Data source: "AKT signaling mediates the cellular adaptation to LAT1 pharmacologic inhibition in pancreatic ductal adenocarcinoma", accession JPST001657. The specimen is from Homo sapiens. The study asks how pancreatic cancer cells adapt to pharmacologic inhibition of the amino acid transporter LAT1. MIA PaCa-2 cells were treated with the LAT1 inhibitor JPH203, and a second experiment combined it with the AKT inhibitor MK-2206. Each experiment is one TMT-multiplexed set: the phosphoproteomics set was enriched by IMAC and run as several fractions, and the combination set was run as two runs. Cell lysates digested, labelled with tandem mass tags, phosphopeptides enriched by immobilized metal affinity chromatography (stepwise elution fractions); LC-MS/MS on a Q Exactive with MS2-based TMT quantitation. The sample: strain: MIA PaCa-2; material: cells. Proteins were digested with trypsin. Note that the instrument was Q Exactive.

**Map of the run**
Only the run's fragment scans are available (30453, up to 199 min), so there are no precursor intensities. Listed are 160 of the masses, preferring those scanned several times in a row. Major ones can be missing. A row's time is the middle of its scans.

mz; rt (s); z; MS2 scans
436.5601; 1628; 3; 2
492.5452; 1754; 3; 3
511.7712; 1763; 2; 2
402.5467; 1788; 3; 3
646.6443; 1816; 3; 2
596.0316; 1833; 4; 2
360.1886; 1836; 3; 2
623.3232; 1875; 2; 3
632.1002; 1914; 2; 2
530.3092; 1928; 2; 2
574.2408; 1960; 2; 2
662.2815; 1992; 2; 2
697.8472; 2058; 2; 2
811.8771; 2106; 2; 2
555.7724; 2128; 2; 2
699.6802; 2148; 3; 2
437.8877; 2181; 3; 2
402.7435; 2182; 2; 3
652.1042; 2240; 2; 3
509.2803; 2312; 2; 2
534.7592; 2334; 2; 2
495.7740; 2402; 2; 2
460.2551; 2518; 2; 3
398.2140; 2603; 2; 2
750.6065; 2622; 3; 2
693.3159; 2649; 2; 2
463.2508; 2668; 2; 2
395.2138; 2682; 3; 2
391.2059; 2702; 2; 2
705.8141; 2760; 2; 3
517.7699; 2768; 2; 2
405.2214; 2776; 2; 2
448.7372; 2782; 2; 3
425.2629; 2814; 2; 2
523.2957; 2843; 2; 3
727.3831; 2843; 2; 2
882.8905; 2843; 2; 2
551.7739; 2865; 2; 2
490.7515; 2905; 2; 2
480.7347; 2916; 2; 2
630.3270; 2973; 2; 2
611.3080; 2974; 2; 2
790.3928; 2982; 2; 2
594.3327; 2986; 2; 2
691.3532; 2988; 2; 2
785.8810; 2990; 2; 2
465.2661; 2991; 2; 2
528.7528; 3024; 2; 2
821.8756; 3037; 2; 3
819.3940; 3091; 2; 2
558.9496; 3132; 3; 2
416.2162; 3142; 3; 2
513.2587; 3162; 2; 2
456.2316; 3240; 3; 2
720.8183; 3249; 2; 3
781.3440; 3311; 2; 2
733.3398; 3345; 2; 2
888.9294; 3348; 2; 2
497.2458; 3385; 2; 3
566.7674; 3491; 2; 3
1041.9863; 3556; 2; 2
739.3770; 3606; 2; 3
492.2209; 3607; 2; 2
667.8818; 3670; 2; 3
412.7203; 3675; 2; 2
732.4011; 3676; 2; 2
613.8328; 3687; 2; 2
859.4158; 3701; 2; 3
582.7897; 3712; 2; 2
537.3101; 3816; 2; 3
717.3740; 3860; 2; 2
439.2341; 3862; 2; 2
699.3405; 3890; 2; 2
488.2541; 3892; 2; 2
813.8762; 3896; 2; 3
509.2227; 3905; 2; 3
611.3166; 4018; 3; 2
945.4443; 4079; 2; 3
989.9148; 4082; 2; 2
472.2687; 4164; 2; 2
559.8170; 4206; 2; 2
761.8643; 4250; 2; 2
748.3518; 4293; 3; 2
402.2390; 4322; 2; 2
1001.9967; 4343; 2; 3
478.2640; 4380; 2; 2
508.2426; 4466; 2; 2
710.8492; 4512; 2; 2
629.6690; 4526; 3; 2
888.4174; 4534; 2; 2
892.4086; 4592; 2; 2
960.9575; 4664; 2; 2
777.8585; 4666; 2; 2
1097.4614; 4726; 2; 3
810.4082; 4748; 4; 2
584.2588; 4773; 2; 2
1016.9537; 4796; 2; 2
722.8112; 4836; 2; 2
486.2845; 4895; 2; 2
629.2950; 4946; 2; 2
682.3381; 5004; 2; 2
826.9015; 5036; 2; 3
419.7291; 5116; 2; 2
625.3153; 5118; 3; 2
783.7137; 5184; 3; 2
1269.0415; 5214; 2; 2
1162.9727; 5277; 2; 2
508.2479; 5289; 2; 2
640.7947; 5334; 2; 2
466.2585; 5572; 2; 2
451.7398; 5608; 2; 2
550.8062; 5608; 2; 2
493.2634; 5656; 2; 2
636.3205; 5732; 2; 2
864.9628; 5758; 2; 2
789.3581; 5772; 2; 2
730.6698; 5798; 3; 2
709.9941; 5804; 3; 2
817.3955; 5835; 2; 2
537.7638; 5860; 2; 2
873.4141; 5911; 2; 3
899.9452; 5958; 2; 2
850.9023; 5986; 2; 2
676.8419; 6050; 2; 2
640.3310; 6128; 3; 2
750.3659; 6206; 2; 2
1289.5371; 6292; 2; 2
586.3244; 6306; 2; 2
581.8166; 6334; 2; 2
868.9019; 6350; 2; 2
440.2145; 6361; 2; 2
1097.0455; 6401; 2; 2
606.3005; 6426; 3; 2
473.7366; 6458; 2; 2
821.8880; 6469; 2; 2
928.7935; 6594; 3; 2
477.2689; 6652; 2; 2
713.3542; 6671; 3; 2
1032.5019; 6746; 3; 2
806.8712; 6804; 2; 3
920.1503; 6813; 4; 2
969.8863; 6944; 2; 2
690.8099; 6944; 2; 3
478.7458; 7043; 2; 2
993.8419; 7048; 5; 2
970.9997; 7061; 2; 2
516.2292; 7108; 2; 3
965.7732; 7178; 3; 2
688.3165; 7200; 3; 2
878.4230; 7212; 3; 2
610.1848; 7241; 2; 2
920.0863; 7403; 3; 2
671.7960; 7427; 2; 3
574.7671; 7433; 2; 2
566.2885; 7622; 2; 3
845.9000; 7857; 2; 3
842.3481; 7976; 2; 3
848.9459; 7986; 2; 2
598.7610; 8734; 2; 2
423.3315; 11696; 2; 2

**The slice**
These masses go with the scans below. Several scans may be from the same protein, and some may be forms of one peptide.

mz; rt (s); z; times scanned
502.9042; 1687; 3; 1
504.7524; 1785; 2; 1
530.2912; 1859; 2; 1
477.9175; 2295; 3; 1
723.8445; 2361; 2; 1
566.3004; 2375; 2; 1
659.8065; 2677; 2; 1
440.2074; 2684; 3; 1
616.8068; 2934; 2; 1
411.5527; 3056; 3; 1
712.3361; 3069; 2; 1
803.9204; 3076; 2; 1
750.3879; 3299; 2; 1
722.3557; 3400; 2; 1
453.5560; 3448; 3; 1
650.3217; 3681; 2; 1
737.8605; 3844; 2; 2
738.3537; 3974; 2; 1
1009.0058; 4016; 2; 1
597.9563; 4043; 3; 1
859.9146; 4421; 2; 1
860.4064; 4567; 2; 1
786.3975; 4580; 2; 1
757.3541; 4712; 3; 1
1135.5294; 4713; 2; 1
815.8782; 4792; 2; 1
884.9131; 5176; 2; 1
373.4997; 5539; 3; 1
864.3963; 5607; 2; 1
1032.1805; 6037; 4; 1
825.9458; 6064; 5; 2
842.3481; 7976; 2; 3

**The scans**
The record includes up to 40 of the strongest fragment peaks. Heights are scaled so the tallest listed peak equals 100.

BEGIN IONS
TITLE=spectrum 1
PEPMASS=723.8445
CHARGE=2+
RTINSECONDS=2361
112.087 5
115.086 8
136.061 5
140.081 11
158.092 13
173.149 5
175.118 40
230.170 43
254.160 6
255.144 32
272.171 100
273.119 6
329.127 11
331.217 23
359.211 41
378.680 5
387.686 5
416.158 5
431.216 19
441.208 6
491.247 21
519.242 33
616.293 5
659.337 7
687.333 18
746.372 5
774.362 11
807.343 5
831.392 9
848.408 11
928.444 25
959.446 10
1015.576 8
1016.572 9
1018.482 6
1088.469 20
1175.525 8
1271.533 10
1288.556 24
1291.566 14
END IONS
What each peak is: 112.087 -> immonium R-NH3, 158.092 -> y1-NH3, 175.118 -> y1, 230.170 -> cleaved tag, 254.160 -> y2-H2O, 255.144 -> y2-NH3, 272.171 -> y2, 273.119 -> internal-SGQ, 329.127 -> internal-C[Carbamidomethyl]PA, 331.217 -> a1, 359.211 -> b1, 416.158 -> internal-C[Carbamidomethyl]PAS, 441.208 -> internal-PASGQ, 491.247 -> a2, 519.242 -> b2, 616.293 -> b3, 659.337 -> a4, 687.333 -> b4, 746.372 -> a5, 774.362 -> b5, 831.392 -> b6, 928.444 -> y9, 959.446 -> b7, 1088.469 -> y10, 1175.525 -> b9
Candidates:
  [TMT6plex]-EC[Carbamidomethyl]PASGQSEPR [0.99]
From: Trimethylguanosine synthase (TGS1, Q96RS0)

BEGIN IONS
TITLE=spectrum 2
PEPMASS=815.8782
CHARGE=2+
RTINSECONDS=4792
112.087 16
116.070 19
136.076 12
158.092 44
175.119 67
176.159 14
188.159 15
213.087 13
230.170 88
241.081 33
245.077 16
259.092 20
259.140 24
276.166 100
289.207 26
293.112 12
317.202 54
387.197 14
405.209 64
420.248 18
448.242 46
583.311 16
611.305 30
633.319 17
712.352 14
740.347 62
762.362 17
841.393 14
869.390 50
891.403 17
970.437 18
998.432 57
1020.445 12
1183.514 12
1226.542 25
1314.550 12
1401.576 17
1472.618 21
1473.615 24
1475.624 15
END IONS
What each peak is: no ion series assigned
Candidates: unidentified

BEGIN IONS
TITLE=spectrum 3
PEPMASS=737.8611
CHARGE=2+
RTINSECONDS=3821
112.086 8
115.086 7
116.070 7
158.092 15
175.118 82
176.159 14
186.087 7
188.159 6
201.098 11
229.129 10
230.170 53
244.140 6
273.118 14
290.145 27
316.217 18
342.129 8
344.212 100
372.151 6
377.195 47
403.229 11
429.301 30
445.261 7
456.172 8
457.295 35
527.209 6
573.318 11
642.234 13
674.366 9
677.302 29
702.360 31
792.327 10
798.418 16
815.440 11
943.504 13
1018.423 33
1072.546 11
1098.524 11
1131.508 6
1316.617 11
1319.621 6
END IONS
What each peak is: 112.086 -> immonium R-NH3, 158.092 -> y1-NH3, 175.118 -> y1, 186.087 -> internal-NA, 229.129 -> y2-NH3, 230.170 -> cleaved tag, 316.217 -> a1, 342.129 -> internal-PED, 344.212 -> b1, 377.195 -> y3, 429.301 -> a2, 456.172 -> internal-PEDN, 457.295 -> b2, 527.209 -> internal-PEDNA, 642.234 -> internal-PEDNAD, 677.302 -> y6, 792.327 -> y7, 798.418 -> b5, 1018.423 -> y9, 1098.524 -> b8, 1131.508 -> y10
Candidates:
  [TMT6plex]-NIPEDNADMAR [0.99]
From: Bifunctional purine biosynthesis protein ATIC (ATIC, P31939)

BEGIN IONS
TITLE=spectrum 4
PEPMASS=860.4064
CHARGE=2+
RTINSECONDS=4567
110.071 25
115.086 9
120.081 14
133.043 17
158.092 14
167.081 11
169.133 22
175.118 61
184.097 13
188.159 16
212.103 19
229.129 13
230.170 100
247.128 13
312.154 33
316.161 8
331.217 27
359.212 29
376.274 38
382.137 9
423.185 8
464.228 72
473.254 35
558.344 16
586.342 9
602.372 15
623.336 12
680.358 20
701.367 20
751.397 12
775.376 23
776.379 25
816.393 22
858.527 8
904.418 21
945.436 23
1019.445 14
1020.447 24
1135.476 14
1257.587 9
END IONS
What each peak is: 158.092 -> y1-NH3, 175.118 -> y1, 229.129 -> y2-NH3, 230.170 -> cleaved tag, 312.154 -> internal-PVD, 316.161 -> y3-NH3, 331.217 -> a1, 359.212 -> b1, 464.228 -> y4, 473.254 -> b2, 558.344 -> a3, 586.342 -> b3, 701.367 -> b4, 775.376 -> y7, 816.393 -> b5, 904.418 -> y8, 945.436 -> b6, 1019.445 -> y9
Candidates:
  [TMT6plex]-ENIN[Deamidated]DEPVDMSAR [0.99]
From: Transcriptional repressor p66-beta (GATAD2B, Q8WXI9)

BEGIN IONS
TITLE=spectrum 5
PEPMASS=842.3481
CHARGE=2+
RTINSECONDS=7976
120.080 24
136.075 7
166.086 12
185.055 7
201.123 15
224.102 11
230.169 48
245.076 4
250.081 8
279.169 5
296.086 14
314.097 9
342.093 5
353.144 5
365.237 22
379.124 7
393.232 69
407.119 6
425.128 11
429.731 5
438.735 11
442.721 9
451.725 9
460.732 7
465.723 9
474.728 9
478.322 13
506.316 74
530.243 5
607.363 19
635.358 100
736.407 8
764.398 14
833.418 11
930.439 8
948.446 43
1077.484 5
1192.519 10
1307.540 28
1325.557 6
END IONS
What each peak is: 120.080 -> immonium F, 136.075 -> immonium Y, 166.086 -> y1, 230.169 -> cleaved tag, 245.076 -> internal-DE, 279.169 -> y2, 365.237 -> a1, 393.232 -> b1, 478.322 -> a2, 506.316 -> b2, 607.363 -> a3, 635.358 -> b3, 736.407 -> a4, 764.398 -> b4, 833.418 -> b5-H3PO4, 948.446 -> b6-H3PO4, 1077.484 -> b7-H3PO4, 1192.519 -> b8-H3PO4, 1307.540 -> b9-H3PO4
Candidates:
  [TMT6plex]-YLEES[Phospho]DEDDLF [0.99]
From: DNA topoisomerase 2-alpha (TOP2A, P11388)

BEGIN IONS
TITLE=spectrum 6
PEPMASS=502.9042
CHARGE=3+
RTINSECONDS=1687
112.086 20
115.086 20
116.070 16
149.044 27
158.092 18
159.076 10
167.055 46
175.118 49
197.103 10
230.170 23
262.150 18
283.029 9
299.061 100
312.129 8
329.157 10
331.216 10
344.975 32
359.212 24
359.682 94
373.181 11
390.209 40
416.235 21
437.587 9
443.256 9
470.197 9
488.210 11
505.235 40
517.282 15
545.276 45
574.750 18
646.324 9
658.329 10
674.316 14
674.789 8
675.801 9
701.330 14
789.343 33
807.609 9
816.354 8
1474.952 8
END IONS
What each peak is: 112.086 -> immonium R-NH3, 158.092 -> y1-NH3, 175.118 -> y1, 230.170 -> cleaved tag, 262.150 -> y2, 329.157 -> internal-DGR, 331.216 -> a1, 359.212 -> b1, 359.682 -> y6++, 373.181 -> y3-NH3, 390.209 -> y3, 416.235 -> b2, 488.210 -> y4-NH3, 505.235 -> y4, 517.282 -> a3, 545.276 -> b3, 574.750 -> y10++, 646.324 -> a4, 674.316 -> b4, 701.330 -> y6-NH3, 789.343 -> b5, 816.354 -> y7-NH3
Candidates:
  [TMT6plex]-EGEEDGRDQSR [0.99]
From: Metastasis-associated protein MTA1 (MTA1, Q13330)

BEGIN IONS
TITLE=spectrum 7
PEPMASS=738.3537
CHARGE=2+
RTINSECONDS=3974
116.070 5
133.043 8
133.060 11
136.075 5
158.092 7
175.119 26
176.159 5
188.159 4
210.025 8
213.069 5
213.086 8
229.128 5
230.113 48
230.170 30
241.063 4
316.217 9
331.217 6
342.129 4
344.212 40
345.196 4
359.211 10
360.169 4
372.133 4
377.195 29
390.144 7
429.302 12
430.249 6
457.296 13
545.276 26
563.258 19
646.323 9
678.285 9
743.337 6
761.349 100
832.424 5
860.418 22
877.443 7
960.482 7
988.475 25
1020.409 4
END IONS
Compared with scan 3, the neutral mass is about 0.99 Da heavier. Recurring here: that scan's b1, b2, y1 and y3. Moved by the same mass: that scan's y6 to 678.285.
What each peak is: 158.092 -> y1-NH3, 175.119 -> y1, 229.128 -> y2-NH3, 230.170 -> cleaved tag, 316.217 -> a1, 342.129 -> internal-PED, 344.212 -> b1, 360.169 -> y3-NH3, 377.195 -> y3, 429.302 -> a2, 457.296 -> b2, 563.258 -> y5, 678.285 -> y6
Candidates:
  [TMT6plex]-NIPEDN[Deamidated]ADMAR [0.99]
From: Bifunctional purine biosynthesis protein ATIC (ATIC, P31939)

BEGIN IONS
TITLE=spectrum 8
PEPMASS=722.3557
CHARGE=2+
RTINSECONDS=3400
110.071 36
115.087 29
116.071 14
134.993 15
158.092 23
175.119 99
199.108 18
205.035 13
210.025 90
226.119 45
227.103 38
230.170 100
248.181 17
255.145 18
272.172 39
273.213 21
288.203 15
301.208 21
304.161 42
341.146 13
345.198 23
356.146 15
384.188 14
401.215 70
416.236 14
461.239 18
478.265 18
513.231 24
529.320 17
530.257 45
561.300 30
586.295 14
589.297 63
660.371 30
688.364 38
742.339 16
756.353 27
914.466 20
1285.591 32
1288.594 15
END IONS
What each peak is: 158.092 -> y1-NH3, 175.119 -> y1, 230.170 -> cleaved tag, 273.213 -> a1, 301.208 -> b1, 304.161 -> y2, 356.146 -> internal-EPE, 461.239 -> b2, 513.231 -> y4-NH3, 530.257 -> y4, 561.300 -> a3, 589.297 -> b3, 660.371 -> a4, 688.364 -> b4, 756.353 -> y6, 914.466 -> b6
Candidates:
  [TMT6plex]-AC[Carbamidomethyl]QVPEPEER [0.99]
From: Ras GTPase-activating-like protein IQGAP3 (IQGAP3, Q86VI3)

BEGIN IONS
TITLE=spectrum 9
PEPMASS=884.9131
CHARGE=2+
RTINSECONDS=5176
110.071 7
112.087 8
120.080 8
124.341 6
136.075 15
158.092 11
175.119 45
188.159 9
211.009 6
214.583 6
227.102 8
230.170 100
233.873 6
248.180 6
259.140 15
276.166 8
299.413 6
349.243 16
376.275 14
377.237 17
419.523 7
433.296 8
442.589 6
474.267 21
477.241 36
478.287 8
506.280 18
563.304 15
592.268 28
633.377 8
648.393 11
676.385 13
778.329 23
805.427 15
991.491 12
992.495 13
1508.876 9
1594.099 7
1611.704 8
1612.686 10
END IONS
What each peak is: 112.087 -> immonium R-NH3, 120.080 -> immonium F, 158.092 -> y1-NH3, 175.119 -> y1, 230.170 -> cleaved tag, 259.140 -> y2-NH3, 276.166 -> y2, 349.243 -> a1, 377.237 -> b1, 477.241 -> y4, 478.287 -> a2, 506.280 -> b2, 563.304 -> b3, 592.268 -> y5, 648.393 -> a4, 676.385 -> b4, 778.329 -> y7, 805.427 -> b5, 991.491 -> b7, 992.495 -> b7 13C
Candidates:
  [TMT6plex]-FEGLEADADDSNTR [0.99]
From: Ras GTPase-activating-like protein IQGAP3 (IQGAP3, Q86VI3)

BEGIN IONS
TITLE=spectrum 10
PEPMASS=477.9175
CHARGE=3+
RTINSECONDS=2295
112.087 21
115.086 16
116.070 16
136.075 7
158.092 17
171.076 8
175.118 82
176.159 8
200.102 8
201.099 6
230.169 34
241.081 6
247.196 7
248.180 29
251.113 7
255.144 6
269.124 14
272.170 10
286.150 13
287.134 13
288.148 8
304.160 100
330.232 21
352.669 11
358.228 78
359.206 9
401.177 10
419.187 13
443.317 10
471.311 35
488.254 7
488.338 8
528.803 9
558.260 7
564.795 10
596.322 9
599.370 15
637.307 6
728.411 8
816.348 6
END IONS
What each peak is: 112.087 -> immonium R-NH3, 158.092 -> y1-NH3, 175.118 -> y1, 230.169 -> cleaved tag, 286.150 -> y2-H2O, 287.134 -> y2-NH3, 288.148 -> y4++, 304.160 -> y2, 330.232 -> a1, 352.669 -> y5++, 358.228 -> b1, 401.177 -> y3-H2O, 419.187 -> y3, 443.317 -> a2, 471.311 -> b2, 558.260 -> y4-NH3, 564.795 -> b7++, 599.370 -> b3, 728.411 -> b4, 816.348 -> y6-NH3
Candidates:
  [TMT6plex]-QIQEERDER [0.99]
From: U2 snRNP-associated SURP motif-containing protein (U2SURP, O15042)

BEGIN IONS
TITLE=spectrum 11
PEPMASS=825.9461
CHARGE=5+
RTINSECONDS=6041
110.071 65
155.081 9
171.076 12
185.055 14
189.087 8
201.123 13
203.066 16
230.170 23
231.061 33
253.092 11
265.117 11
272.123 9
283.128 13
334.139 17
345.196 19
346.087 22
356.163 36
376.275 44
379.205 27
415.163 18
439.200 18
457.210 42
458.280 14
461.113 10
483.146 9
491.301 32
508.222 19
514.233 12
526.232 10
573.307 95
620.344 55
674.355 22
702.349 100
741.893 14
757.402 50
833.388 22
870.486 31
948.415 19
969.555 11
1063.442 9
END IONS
What each peak is: 110.071 -> immonium H, 155.081 -> internal-PG, 203.066 -> internal-DD-CO, 230.170 -> cleaved tag, 231.061 -> internal-DD, 253.092 -> internal-DH, 272.123 -> internal-DVG, 345.196 -> b1, 346.087 -> internal-DDD, 376.275 -> y1, 379.205 -> y4++, 415.163 -> internal-PGME, 458.280 -> b2, 461.113 -> internal-DDDD, 483.146 -> internal-DHDD, 491.301 -> y2, 514.233 -> internal-PGMEV, 573.307 -> b3, 620.344 -> y3, 674.355 -> a4, 702.349 -> b4, 741.893 -> y11++, 757.402 -> y4, 833.388 -> b5, 870.486 -> y5, 948.415 -> b6, 969.555 -> y6, 1063.442 -> b7
Candidates:
  [TMT6plex]-DLDEMDDDDDDDDVGDHDDDHPGMEVVLHEDK[TMT6plex] [0.90]
From: 116 kDa U5 small nuclear ribonucleoprotein component (EFTUD2, Q15029)

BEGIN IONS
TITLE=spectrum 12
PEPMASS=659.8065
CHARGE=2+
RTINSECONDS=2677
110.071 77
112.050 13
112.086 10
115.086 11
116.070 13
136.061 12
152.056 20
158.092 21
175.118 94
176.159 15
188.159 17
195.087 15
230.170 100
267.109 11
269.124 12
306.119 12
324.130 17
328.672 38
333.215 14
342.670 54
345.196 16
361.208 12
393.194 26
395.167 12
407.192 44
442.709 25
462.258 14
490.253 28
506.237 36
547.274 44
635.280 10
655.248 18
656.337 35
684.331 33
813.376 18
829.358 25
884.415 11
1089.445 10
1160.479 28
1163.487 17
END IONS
What each peak is: 110.071 -> immonium H, 112.086 -> immonium R-NH3, 158.092 -> y1-NH3, 175.118 -> y1, 195.087 -> internal-GH, 230.170 -> cleaved tag, 267.109 -> internal-HE, 306.119 -> internal-EGH-H2O, 324.130 -> internal-EGH, 333.215 -> a1, 342.670 -> b4++, 361.208 -> b1, 395.167 -> internal-GHEA, 407.192 -> b5++, 442.709 -> b6++, 462.258 -> a2, 490.253 -> b2, 506.237 -> y4, 547.274 -> b3, 635.280 -> y5, 656.337 -> a4, 684.331 -> b4, 813.376 -> b5, 829.358 -> y7, 884.415 -> b6
Candidates:
  [TMT6plex]-MEGHEAMER [0.99]
From: Transcriptional repressor p66-beta (GATAD2B, Q8WXI9)

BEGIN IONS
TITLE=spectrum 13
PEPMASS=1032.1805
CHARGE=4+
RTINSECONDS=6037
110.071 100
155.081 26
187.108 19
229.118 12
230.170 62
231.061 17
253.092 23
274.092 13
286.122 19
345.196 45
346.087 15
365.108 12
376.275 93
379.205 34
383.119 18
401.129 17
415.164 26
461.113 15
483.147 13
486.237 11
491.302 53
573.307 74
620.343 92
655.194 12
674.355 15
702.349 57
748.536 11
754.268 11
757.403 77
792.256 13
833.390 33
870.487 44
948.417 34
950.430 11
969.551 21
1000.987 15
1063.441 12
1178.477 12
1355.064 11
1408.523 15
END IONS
The same neutral mass as scan 11, in a different charge state and at about the same time. Shared peaks include that scan's b7, y1, y2, y3, y4, y4++, y5 and y6.
What each peak is: 110.071 -> immonium H, 155.081 -> internal-PG, 229.118 -> internal-LD, 230.170 -> cleaved tag, 231.061 -> internal-DD, 253.092 -> internal-DH, 286.122 -> internal-PGM, 345.196 -> b1, 346.087 -> internal-DDD, 376.275 -> y1, 379.205 -> y4++, 415.164 -> internal-PGME, 461.113 -> internal-DDDD, 483.147 -> internal-DHDD, 491.302 -> y2, 573.307 -> b3, 620.343 -> y3, 674.355 -> a4, 702.349 -> b4, 757.403 -> y4, 833.390 -> b5, 870.487 -> y5, 948.417 -> b6, 969.551 -> y6, 1063.441 -> b7, 1178.477 -> b8, 1408.523 -> b10
Candidates:
  [TMT6plex]-DLDEMDDDDDDDDVGDHDDDHPGMEVVLHEDK[TMT6plex] [0.90]
From: 116 kDa U5 small nuclear ribonucleoprotein component (EFTUD2, Q15029)

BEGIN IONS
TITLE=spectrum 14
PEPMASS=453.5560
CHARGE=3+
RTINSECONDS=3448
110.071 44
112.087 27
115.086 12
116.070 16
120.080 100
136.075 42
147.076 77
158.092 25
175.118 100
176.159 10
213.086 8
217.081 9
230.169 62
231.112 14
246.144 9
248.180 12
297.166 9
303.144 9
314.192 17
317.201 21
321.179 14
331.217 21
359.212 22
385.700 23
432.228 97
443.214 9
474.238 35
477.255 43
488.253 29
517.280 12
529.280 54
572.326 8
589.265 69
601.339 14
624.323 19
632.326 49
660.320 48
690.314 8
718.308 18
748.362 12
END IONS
What each peak is: 112.087 -> immonium R-NH3, 120.080 -> immonium F, 136.075 -> immonium Y, 158.092 -> y1-NH3, 175.118 -> y1, 230.169 -> cleaved tag, 314.192 -> y2-NH3, 321.179 -> y4++, 331.217 -> y2, 359.212 -> b1, 385.700 -> y5++, 443.214 -> y6++, 474.238 -> b2, 477.255 -> y3-NH3, 589.265 -> b3, 624.323 -> y4-NH3, 690.314 -> a4, 718.308 -> b4
Candidates:
  [TMT6plex]-EDDEFYRR [0.99]
From: Beta-1,4-galactosyltransferase 7 (B4GALT7, Q9UBV7)

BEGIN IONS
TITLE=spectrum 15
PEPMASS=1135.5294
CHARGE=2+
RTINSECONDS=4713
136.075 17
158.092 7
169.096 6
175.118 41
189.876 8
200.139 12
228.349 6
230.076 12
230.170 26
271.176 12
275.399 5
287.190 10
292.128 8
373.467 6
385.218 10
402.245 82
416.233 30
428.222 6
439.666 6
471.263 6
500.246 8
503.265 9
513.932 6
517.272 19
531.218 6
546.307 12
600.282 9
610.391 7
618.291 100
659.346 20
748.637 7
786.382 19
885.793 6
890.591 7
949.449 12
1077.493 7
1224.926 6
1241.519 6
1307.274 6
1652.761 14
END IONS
What each peak is: 136.075 -> immonium Y, 158.092 -> y1-NH3, 169.096 -> internal-PA, 175.118 -> y1, 230.076 -> internal-N[Deamidated]N, 230.170 -> cleaved tag, 271.176 -> y2-NH3, 287.190 -> b1, 292.128 -> internal-YQ, 385.218 -> y3-NH3, 402.245 -> y3, 416.233 -> b2, 500.246 -> y4-NH3, 503.265 -> b3, 517.272 -> y4, 600.282 -> b4-H2O, 618.291 -> b4, 659.346 -> y6, 786.382 -> b6, 949.449 -> b7, 1077.493 -> b8, 1652.761 -> y14
Candidates:
  [TMT6plex]-GESDPAYQQYQDAAN[Deamidated]NLR [0.99]
From: Protein disulfide-isomerase A4 (PDIA4, P13667)

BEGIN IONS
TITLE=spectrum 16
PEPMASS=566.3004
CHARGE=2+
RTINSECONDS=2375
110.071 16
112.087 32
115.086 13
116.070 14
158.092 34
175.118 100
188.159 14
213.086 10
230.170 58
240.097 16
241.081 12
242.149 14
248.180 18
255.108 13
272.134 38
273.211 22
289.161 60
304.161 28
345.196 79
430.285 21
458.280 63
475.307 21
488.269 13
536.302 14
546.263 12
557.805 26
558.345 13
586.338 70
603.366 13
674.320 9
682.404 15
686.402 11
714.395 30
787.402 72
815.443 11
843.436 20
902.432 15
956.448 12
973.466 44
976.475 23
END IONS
What each peak is: 112.087 -> immonium R-NH3, 158.092 -> y1-NH3, 175.118 -> y1, 230.170 -> cleaved tag, 242.149 -> internal-LQ, 272.134 -> y2-NH3, 289.161 -> y2, 345.196 -> b1, 430.285 -> a2, 458.280 -> b2, 546.263 -> y4, 558.345 -> a3, 586.338 -> b3, 674.320 -> y5, 686.402 -> a4, 714.395 -> b4, 787.402 -> y6, 815.443 -> a5, 843.436 -> b5
Candidates:
  [TMT6plex]-DLQQENR [0.99]
From: Suppressor of IKBKE 1 (SIKE1, Q9BRV8)

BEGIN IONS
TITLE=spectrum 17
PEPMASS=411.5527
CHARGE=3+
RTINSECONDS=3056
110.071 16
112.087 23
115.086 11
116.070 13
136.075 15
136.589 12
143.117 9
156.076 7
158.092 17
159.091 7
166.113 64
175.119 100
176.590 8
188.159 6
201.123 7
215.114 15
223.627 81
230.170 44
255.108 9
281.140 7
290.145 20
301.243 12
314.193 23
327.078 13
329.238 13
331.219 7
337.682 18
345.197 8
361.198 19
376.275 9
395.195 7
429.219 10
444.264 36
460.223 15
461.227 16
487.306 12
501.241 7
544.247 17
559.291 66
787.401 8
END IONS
What each peak is: 112.087 -> immonium R-NH3, 158.092 -> y1-NH3, 166.113 -> y2++, 175.119 -> y1, 215.114 -> y3-NH3++, 223.627 -> y3++, 230.170 -> cleaved tag, 281.140 -> y4++, 301.243 -> a1, 314.193 -> y2-NH3, 329.238 -> b1, 331.219 -> y2, 337.682 -> y5++, 395.195 -> y6++, 429.219 -> y3-NH3, 444.264 -> b2, 544.247 -> y4-NH3, 559.291 -> b3, 787.401 -> b5
Candidates:
  [TMT6plex]-VDDIDDRR [0.99]
From: Unconventional myosin-Ie (MYO1E, Q12965)

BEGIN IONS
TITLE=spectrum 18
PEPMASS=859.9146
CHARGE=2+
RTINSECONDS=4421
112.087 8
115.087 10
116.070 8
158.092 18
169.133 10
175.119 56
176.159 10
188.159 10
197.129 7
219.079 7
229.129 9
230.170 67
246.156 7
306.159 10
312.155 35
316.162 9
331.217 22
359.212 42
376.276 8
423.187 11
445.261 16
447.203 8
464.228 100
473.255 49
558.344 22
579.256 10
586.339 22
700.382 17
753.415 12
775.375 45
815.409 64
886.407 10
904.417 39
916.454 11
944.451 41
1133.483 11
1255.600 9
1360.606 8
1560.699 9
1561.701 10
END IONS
Against scan 4, this peptide measures about 0.98 Da lighter. Recurring here: scan 4's b1, b2, b3, y1, y4, y7 and y8. Shifted by that mass: scan 4's b4 to 700.382, b5 to 815.409, b6 to 944.451.
What each peak is: 112.087 -> immonium R-NH3, 158.092 -> y1-NH3, 169.133 -> internal-PV-CO, 175.119 -> y1, 197.129 -> internal-PV, 219.079 -> internal-MS, 229.129 -> y2-NH3, 230.170 -> cleaved tag, 246.156 -> y2, 312.155 -> internal-PVD, 316.162 -> y3-NH3, 331.217 -> a1, 359.212 -> b1, 445.261 -> a2, 447.203 -> y4-NH3, 464.228 -> y4, 473.255 -> b2, 558.344 -> a3, 579.256 -> y5, 586.339 -> b3, 700.382 -> b4, 775.375 -> y7, 815.409 -> b5, 886.407 -> y8-H2O, 904.417 -> y8, 916.454 -> a6, 944.451 -> b6, 1133.483 -> y10, 1255.600 -> b9, 1360.606 -> y12
Candidates:
  [TMT6plex]-ENINDEPVDMSAR [0.99]
From: Transcriptional repressor p66-beta (GATAD2B, Q8WXI9)

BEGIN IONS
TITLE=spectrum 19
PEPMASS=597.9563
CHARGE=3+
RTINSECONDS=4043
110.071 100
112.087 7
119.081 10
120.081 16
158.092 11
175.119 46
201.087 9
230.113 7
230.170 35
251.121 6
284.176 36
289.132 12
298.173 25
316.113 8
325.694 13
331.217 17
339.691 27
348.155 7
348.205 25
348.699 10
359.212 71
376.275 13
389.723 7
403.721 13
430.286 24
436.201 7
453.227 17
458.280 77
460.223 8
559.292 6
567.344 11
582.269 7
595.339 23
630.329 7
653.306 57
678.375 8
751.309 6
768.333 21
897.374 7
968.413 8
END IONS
What each peak is: 110.071 -> immonium H, 112.087 -> immonium R-NH3, 120.081 -> immonium F, 158.092 -> y1-NH3, 175.119 -> y1, 201.087 -> internal-AE, 230.113 -> internal-TQ, 230.170 -> cleaved tag, 289.132 -> y2-NH3, 298.173 -> b3++, 316.113 -> internal-AEN[Deamidated], 331.217 -> a1, 339.691 -> b4-H2O++, 348.155 -> internal-AEF, 348.699 -> b4++, 359.212 -> b1, 403.721 -> b5-H2O++, 430.286 -> a2, 436.201 -> y3-NH3, 453.227 -> y3, 458.280 -> b2, 567.344 -> a3, 582.269 -> y4, 595.339 -> b3, 653.306 -> y5, 678.375 -> b4-H2O, 751.309 -> y6-NH3, 768.333 -> y6, 897.374 -> y7, 968.413 -> y8
Candidates:
  [TMT6plex]-EVHTQAEN[Deamidated]AEFMR [0.99]
From: Heme oxygenase 1 (HMOX1, P09601)

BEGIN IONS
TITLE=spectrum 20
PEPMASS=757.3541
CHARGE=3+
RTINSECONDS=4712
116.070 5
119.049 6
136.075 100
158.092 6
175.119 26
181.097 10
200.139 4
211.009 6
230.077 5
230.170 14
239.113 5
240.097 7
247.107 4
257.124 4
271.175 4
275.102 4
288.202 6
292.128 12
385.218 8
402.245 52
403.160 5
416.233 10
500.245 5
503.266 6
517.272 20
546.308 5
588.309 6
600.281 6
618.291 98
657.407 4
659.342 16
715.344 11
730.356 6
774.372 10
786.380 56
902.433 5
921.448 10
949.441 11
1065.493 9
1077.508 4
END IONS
The same neutral mass as scan 15, at another charge and at about the same time. Shared peaks include scan 15's b4, b6, b7, b8, y1, y3, y4 and y6.
What each peak is: 136.075 -> immonium Y, 158.092 -> y1-NH3, 175.119 -> y1, 230.077 -> internal-N[Deamidated]N, 230.170 -> cleaved tag, 257.124 -> internal-QQ, 271.175 -> y2-NH3, 288.202 -> y2, 292.128 -> internal-YQ, 385.218 -> y3-NH3, 402.245 -> y3, 416.233 -> b2, 500.245 -> y4-NH3, 503.266 -> b3, 517.272 -> y4, 588.309 -> y5, 600.281 -> b4-H2O, 618.291 -> b4, 659.342 -> y6, 715.344 -> b5, 774.372 -> y7, 786.380 -> b6, 902.433 -> y8, 921.448 -> a7, 949.441 -> b7, 1065.493 -> y9, 1077.508 -> b8
Candidates:
  [TMT6plex]-GESDPAYQQYQDAAN[Deamidated]NLR [0.99]
From: Protein disulfide-isomerase A4 (PDIA4, P13667)

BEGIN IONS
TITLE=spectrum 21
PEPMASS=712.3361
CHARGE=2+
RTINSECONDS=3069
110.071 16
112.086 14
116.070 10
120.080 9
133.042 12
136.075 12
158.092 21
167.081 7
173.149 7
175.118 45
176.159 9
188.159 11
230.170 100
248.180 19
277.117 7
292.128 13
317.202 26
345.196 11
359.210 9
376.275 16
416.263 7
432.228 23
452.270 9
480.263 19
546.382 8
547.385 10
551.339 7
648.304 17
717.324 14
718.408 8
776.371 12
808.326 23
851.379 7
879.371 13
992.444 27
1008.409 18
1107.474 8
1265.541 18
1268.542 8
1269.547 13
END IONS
What each peak is: 112.086 -> immonium R-NH3, 133.042 -> immonium C(cam), 158.092 -> y1-NH3, 175.118 -> y1, 230.170 -> cleaved tag, 317.202 -> b1, 416.263 -> y3, 432.228 -> b2, 648.304 -> b4, 776.371 -> y6, 808.326 -> b5, 851.379 -> a6, 879.371 -> b6, 992.444 -> y8, 1008.409 -> b7, 1107.474 -> y9
Candidates:
  [TMT6plex]-SDSEC[Carbamidomethyl]AEQLR [0.99]
From: Phospholipid-transporting ATPase IF (ATP11B, Q9Y2G3)

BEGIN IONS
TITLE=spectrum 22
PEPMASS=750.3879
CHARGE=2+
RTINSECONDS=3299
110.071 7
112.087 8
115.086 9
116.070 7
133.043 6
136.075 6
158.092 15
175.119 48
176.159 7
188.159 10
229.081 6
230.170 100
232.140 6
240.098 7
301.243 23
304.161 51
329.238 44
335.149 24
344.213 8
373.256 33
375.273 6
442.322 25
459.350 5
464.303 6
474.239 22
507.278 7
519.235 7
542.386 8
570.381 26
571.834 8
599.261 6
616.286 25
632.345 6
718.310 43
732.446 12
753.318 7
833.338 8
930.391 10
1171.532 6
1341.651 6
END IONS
What each peak is: 112.087 -> immonium R-NH3, 158.092 -> y1-NH3, 175.119 -> y1, 230.170 -> cleaved tag, 301.243 -> a1, 304.161 -> y2, 329.238 -> b1, 442.322 -> b2, 542.386 -> a3, 570.381 -> b3, 718.310 -> y6, 833.338 -> y7, 930.391 -> y8, 1171.532 -> y10
Candidates:
  [TMT6plex]-VIQPN[Deamidated]GNQDER [0.99]
From: Zinc finger E-box-binding homeobox 1 (ZEB1, P37275)

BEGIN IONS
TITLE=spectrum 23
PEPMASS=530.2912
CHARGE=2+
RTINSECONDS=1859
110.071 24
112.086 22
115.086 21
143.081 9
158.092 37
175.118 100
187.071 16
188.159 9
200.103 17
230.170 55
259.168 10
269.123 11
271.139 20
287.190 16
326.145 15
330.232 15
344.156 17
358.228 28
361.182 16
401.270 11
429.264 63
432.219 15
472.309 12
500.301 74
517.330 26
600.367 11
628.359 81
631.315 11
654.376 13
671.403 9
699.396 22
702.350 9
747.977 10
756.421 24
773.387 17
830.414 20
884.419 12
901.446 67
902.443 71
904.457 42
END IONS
What each peak is: 112.086 -> immonium R-NH3, 115.086 -> internal-AA-CO, 143.081 -> internal-AA, 158.092 -> y1-NH3, 175.118 -> y1, 187.071 -> internal-GE, 200.103 -> internal-AQ, 230.170 -> cleaved tag, 271.139 -> internal-AAQ, 287.190 -> b1, 330.232 -> a2, 344.156 -> y3-NH3, 358.228 -> b2, 361.182 -> y3, 401.270 -> a3, 429.264 -> b3, 432.219 -> y4, 472.309 -> a4, 500.301 -> b4, 600.367 -> a5, 628.359 -> b5, 631.315 -> y6, 671.403 -> a6, 699.396 -> b6, 702.350 -> y7, 756.421 -> b7, 773.387 -> y8
Candidates:
  [TMT6plex]-GAAAQAGER [0.99]
From: Msx2-interacting protein (SPEN, Q96T58)

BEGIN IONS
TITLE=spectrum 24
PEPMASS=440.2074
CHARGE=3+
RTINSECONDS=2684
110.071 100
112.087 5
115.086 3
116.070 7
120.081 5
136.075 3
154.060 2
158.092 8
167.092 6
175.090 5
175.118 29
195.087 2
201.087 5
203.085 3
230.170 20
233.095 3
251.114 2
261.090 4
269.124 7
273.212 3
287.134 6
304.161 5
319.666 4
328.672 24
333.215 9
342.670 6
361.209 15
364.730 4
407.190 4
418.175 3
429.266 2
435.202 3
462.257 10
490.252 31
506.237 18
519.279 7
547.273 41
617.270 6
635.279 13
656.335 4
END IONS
Same neutral mass as scan 12, in a different charge state and at about the same time. Shared peaks include that scan's b1, b2, b3, b4++, b5++, y1, y4 and y5.
What each peak is: 110.071 -> immonium H, 112.087 -> immonium R-NH3, 158.092 -> y1-NH3, 167.092 -> internal-GH-CO, 175.090 -> internal-AM-CO, 175.118 -> y1, 195.087 -> internal-GH, 201.087 -> internal-EA, 203.085 -> internal-AM, 230.170 -> cleaved tag, 233.095 -> internal-ME-CO, 261.090 -> internal-ME, 287.134 -> y2-NH3, 304.161 -> y2, 333.215 -> a1, 342.670 -> b4++, 361.209 -> b1, 407.190 -> b5++, 418.175 -> y3-NH3, 435.202 -> y3, 462.257 -> a2, 490.252 -> b2, 506.237 -> y4, 519.279 -> a3, 547.273 -> b3, 617.270 -> y5-H2O, 635.279 -> y5
Candidates:
  [TMT6plex]-MEGHEAMER [0.99]
From: Transcriptional repressor p66-beta (GATAD2B, Q8WXI9)

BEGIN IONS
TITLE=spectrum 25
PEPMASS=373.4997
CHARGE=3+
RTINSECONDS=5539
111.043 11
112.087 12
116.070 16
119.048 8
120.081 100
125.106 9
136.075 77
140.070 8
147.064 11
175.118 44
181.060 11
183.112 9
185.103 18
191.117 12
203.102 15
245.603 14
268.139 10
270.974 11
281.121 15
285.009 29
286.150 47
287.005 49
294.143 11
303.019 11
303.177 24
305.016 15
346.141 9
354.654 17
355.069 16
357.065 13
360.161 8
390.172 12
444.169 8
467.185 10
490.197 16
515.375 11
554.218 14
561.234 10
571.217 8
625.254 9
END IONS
What each peak is: no ion series assigned
Candidates: no peptide assigned

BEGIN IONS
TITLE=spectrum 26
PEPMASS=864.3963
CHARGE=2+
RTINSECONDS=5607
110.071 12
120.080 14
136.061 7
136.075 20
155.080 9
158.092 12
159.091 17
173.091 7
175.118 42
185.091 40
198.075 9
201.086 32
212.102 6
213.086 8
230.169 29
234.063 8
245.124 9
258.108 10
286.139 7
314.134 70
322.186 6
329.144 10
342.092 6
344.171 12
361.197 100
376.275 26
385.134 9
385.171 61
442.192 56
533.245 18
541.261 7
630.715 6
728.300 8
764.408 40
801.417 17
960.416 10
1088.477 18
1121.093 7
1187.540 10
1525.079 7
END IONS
What each peak is: 158.092 -> y1-NH3, 159.091 -> immonium W, 173.091 -> internal-AE-CO, 175.118 -> y1, 185.091 -> b2, 201.086 -> internal-AE, 213.086 -> internal-PD, 258.108 -> internal-EAG, 286.139 -> a3, 314.134 -> b3, 329.144 -> internal-AEAG, 344.171 -> y2-NH3, 361.197 -> y2, 385.134 -> internal-PDGD, 385.171 -> b4, 442.192 -> b5, 533.245 -> y4, 541.261 -> b6, 728.300 -> y6-NH3, 960.416 -> y9, 1088.477 -> y11, 1187.540 -> y12
Candidates:
  [Acetyl]-AAEAGVVGAGASPDGDWR [0.90]
From: Isoform 2 of Histone-binding protein RBBP7 (RBBP7, Q16576-2)

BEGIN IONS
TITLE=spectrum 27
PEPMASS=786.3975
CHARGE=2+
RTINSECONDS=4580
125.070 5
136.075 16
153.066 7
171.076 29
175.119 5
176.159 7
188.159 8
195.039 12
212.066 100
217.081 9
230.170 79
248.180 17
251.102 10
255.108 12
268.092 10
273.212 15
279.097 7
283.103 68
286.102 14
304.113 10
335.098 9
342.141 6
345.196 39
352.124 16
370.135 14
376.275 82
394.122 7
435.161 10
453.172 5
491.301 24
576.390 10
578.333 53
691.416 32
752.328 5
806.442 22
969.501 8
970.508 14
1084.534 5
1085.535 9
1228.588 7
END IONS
What each peak is: 136.075 -> immonium Y, 230.170 -> cleaved tag, 345.196 -> b1, 376.275 -> y1, 576.390 -> y3, 691.416 -> y4, 752.328 -> b4
Candidates:
  [TMT6plex]-N[Deamidated]YEDEDSLK[TMT6plex] [0.99]
From: DNA topoisomerase 2-alpha (TOP2A, P11388)

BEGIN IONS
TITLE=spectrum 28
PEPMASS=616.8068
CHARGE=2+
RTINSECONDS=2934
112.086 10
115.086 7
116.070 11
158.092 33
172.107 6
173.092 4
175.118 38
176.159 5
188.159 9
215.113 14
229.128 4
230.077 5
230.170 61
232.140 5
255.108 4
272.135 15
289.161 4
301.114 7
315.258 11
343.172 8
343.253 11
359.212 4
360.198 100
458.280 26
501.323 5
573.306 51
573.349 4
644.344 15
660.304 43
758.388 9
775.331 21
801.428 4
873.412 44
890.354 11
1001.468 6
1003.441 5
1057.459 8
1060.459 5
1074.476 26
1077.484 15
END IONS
What each peak is: 112.086 -> immonium R-NH3, 158.092 -> y1-NH3, 175.118 -> y1, 215.113 -> y2-NH3, 230.077 -> internal-ND, 230.170 -> cleaved tag, 232.140 -> y2, 272.135 -> y3-NH3, 289.161 -> y3, 301.114 -> internal-DAN, 315.258 -> a1, 343.172 -> y4-NH3, 343.253 -> b1, 360.198 -> y4, 458.280 -> b2, 573.306 -> b3, 644.344 -> b4, 660.304 -> y7, 758.388 -> b5, 775.331 -> y8, 873.412 -> b6, 890.354 -> y9, 1001.468 -> b8
Candidates:
  [TMT6plex]-LDDANDAGGR [0.99]
From: DNA topoisomerase 2-alpha (TOP2A, P11388)

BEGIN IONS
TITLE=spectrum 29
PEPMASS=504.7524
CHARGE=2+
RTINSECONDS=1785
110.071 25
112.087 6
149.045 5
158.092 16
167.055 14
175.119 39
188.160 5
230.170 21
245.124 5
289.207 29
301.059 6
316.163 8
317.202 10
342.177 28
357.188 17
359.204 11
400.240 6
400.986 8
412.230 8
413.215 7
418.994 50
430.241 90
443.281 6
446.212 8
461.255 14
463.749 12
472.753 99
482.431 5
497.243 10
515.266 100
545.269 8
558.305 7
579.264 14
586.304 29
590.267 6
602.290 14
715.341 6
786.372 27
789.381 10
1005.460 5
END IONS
What each peak is: 112.087 -> immonium R-NH3, 158.092 -> y1-NH3, 175.119 -> y1, 230.170 -> cleaved tag, 245.124 -> y2-NH3, 289.207 -> a1, 317.202 -> b1, 342.177 -> y3-NH3, 359.204 -> y3, 400.240 -> b2-CH4SO, 412.230 -> y4-H2O, 413.215 -> y4-NH3, 430.241 -> y4, 472.753 -> precursor-CH4SO++, 515.266 -> b3-CH4SO, 545.269 -> y5, 579.264 -> b3, 586.304 -> b4-CH4SO
Candidates:
  [TMT6plex]-SM[Oxidation]DAPSR [0.90]
From: U2 snRNP-associated SURP motif-containing protein (U2SURP, O15042)

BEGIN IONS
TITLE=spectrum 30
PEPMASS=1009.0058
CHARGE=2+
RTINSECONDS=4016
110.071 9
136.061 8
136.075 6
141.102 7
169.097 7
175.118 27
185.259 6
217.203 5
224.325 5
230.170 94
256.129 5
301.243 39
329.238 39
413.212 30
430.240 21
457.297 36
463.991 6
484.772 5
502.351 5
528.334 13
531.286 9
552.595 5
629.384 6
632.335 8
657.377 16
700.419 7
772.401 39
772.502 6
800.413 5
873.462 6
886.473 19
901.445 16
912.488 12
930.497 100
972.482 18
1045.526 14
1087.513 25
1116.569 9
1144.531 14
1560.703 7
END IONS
What each peak is: 141.102 -> internal-PA-CO, 169.097 -> internal-PA, 175.118 -> y1, 230.170 -> cleaved tag, 256.129 -> internal-PAS, 301.243 -> a1, 329.238 -> b1, 413.212 -> y4-NH3, 430.240 -> y4, 457.297 -> b2, 528.334 -> b3, 531.286 -> y5, 629.384 -> a4, 632.335 -> y6, 657.377 -> b4, 772.401 -> b5, 901.445 -> b6, 912.488 -> y9-H2O, 930.497 -> y9, 972.482 -> b7, 1045.526 -> y10, 1087.513 -> b8, 1116.569 -> y11, 1144.531 -> b9, 1560.703 -> y15
Candidates:
  [TMT6plex]-VQAEDEAN[Deamidated]GLQTTPASR [0.99]
From: CAP-Gly domain-containing linker protein 1 (CLIP1, P30622)

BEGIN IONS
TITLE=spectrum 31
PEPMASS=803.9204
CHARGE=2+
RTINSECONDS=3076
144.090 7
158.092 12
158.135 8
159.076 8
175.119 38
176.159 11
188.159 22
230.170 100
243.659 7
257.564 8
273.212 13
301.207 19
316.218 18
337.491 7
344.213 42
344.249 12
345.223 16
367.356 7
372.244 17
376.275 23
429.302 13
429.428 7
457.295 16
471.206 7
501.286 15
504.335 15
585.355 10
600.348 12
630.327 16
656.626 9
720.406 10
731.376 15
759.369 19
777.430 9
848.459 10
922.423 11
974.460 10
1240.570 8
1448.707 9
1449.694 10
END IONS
What each peak is: 230.170 -> cleaved tag, 273.212 -> a1, 301.207 -> b1, 344.249 -> a2, 372.244 -> b2, 376.275 -> y1, 501.286 -> b3, 504.335 -> y2, 630.327 -> b4, 720.406 -> y4, 731.376 -> a5, 759.369 -> b5, 777.430 -> y5, 848.459 -> y6, 974.460 -> b8
Candidates:
  [TMT6plex]-AAEEEAGSEQK[TMT6plex] [0.99]
From: Msx2-interacting protein (SPEN, Q96T58)

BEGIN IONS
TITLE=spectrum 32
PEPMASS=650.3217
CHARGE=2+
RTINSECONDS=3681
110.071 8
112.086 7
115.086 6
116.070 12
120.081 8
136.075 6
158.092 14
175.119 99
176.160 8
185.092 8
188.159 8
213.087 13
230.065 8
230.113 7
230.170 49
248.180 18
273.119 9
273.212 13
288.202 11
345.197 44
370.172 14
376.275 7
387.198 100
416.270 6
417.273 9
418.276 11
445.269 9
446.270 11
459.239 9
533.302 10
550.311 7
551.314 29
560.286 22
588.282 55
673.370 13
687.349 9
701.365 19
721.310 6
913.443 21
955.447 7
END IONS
What each peak is: 112.086 -> immonium R-NH3, 158.092 -> y1-NH3, 175.119 -> y1, 185.092 -> internal-PD-CO, 213.087 -> internal-PD, 230.170 -> cleaved tag, 273.119 -> y2-NH3, 345.197 -> b1, 370.172 -> y3-NH3, 387.198 -> y3, 459.239 -> b3, 560.286 -> a4, 588.282 -> b4, 673.370 -> a5, 701.365 -> b5, 913.443 -> b7, 955.447 -> y9
Candidates:
  [TMT6plex]-DGGELPDPDR [0.99]
From: Cell adhesion molecule 2 (CADM2, Q8N3J6)

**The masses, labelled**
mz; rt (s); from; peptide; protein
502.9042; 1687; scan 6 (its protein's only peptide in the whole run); [TMT6plex]-EGEEDGRDQSR; MTA1 (rests on one peptide)
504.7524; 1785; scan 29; [TMT6plex]-SM[Oxidation]DAPSR; U2SURP
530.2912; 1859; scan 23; [TMT6plex]-GAAAQAGER; SPEN
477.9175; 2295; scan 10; [TMT6plex]-QIQEERDER; U2SURP
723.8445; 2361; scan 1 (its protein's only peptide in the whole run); [TMT6plex]-EC[Carbamidomethyl]PASGQSEPR; TGS1 (rests on one peptide)
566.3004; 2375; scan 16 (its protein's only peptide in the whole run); [TMT6plex]-DLQQENR; SIKE1 (rests on one peptide)
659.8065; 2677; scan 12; [TMT6plex]-MEGHEAMER; GATAD2B
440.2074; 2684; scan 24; [TMT6plex]-MEGHEAMER; GATAD2B
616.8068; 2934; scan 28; [TMT6plex]-LDDANDAGGR; TOP2A
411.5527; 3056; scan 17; [TMT6plex]-VDDIDDRR; MYO1E
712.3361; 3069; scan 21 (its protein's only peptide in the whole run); [TMT6plex]-SDSEC[Carbamidomethyl]AEQLR; ATP11B (rests on one peptide)
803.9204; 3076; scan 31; [TMT6plex]-AAEEEAGSEQK[TMT6plex]; SPEN
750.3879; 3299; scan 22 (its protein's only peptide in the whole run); [TMT6plex]-VIQPN[Deamidated]GNQDER; ZEB1 (rests on one peptide)
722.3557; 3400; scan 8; [TMT6plex]-AC[Carbamidomethyl]QVPEPEER; IQGAP3
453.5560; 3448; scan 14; [TMT6plex]-EDDEFYRR; B4GALT7
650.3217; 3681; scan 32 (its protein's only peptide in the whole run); [TMT6plex]-DGGELPDPDR; CADM2 (rests on one peptide)
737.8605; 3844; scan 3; [TMT6plex]-NIPEDNADMAR; ATIC
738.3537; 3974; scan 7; [TMT6plex]-NIPEDN[Deamidated]ADMAR; ATIC
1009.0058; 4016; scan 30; [TMT6plex]-VQAEDEAN[Deamidated]GLQTTPASR; CLIP1
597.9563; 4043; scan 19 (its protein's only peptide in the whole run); [TMT6plex]-EVHTQAEN[Deamidated]AEFMR; HMOX1 (rests on one peptide)
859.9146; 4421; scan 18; [TMT6plex]-ENINDEPVDMSAR; GATAD2B
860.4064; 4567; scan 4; [TMT6plex]-ENIN[Deamidated]DEPVDMSAR; GATAD2B
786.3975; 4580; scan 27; [TMT6plex]-N[Deamidated]YEDEDSLK[TMT6plex]; TOP2A
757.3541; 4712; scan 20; [TMT6plex]-GESDPAYQQYQDAAN[Deamidated]NLR; PDIA4
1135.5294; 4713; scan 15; [TMT6plex]-GESDPAYQQYQDAAN[Deamidated]NLR; PDIA4
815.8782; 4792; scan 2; unknown; -
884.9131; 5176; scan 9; [TMT6plex]-FEGLEADADDSNTR; IQGAP3
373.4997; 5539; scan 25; unknown; -
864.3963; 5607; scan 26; [Acetyl]-AAEAGVVGAGASPDGDWR; RBBP7
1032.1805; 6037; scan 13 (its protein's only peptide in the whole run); [TMT6plex]-DLDEMDDDDDDDDVGDHDDDHPGMEVVLHEDK[TMT6plex]; EFTUD2 (rests on one peptide)
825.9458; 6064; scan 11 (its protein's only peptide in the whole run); [TMT6plex]-DLDEMDDDDDDDDVGDHDDDHPGMEVVLHEDK[TMT6plex]; EFTUD2 (rests on one peptide)
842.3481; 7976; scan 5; [TMT6plex]-YLEES[Phospho]DEDDLF; TOP2A

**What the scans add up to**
- Scans 4, 12, 18 and 24: 2 peptides of Transcriptional repressor p66-beta (GATAD2B, Q8WXI9). These scans cover residues 34-42 and 98-110 of its 593 residues.
- Scans 5, 27 and 28: 3 peptides of DNA topoisomerase 2-alpha (TOP2A, P11388). These scans cover residues 441-450, 521-529 and 1521-1531 of its 1531 residues.
- Scans 8 and 9: 2 peptides of Ras GTPase-activating-like protein IQGAP3 (IQGAP3, Q86VI3). These scans cover residues 1253-1262 and 1350-1363 of its 1631 residues.
- Scans 10 and 29: 2 peptides of U2 snRNP-associated SURP motif-containing protein (U2SURP, O15042). These scans cover residues 213-221 and 244-250 of its 1029 residues.
- Scans 23 and 31: 2 peptides of Msx2-interacting protein (SPEN, Q96T58). These scans cover residues 2032-2042 and 2104-2112 of its 3664 residues.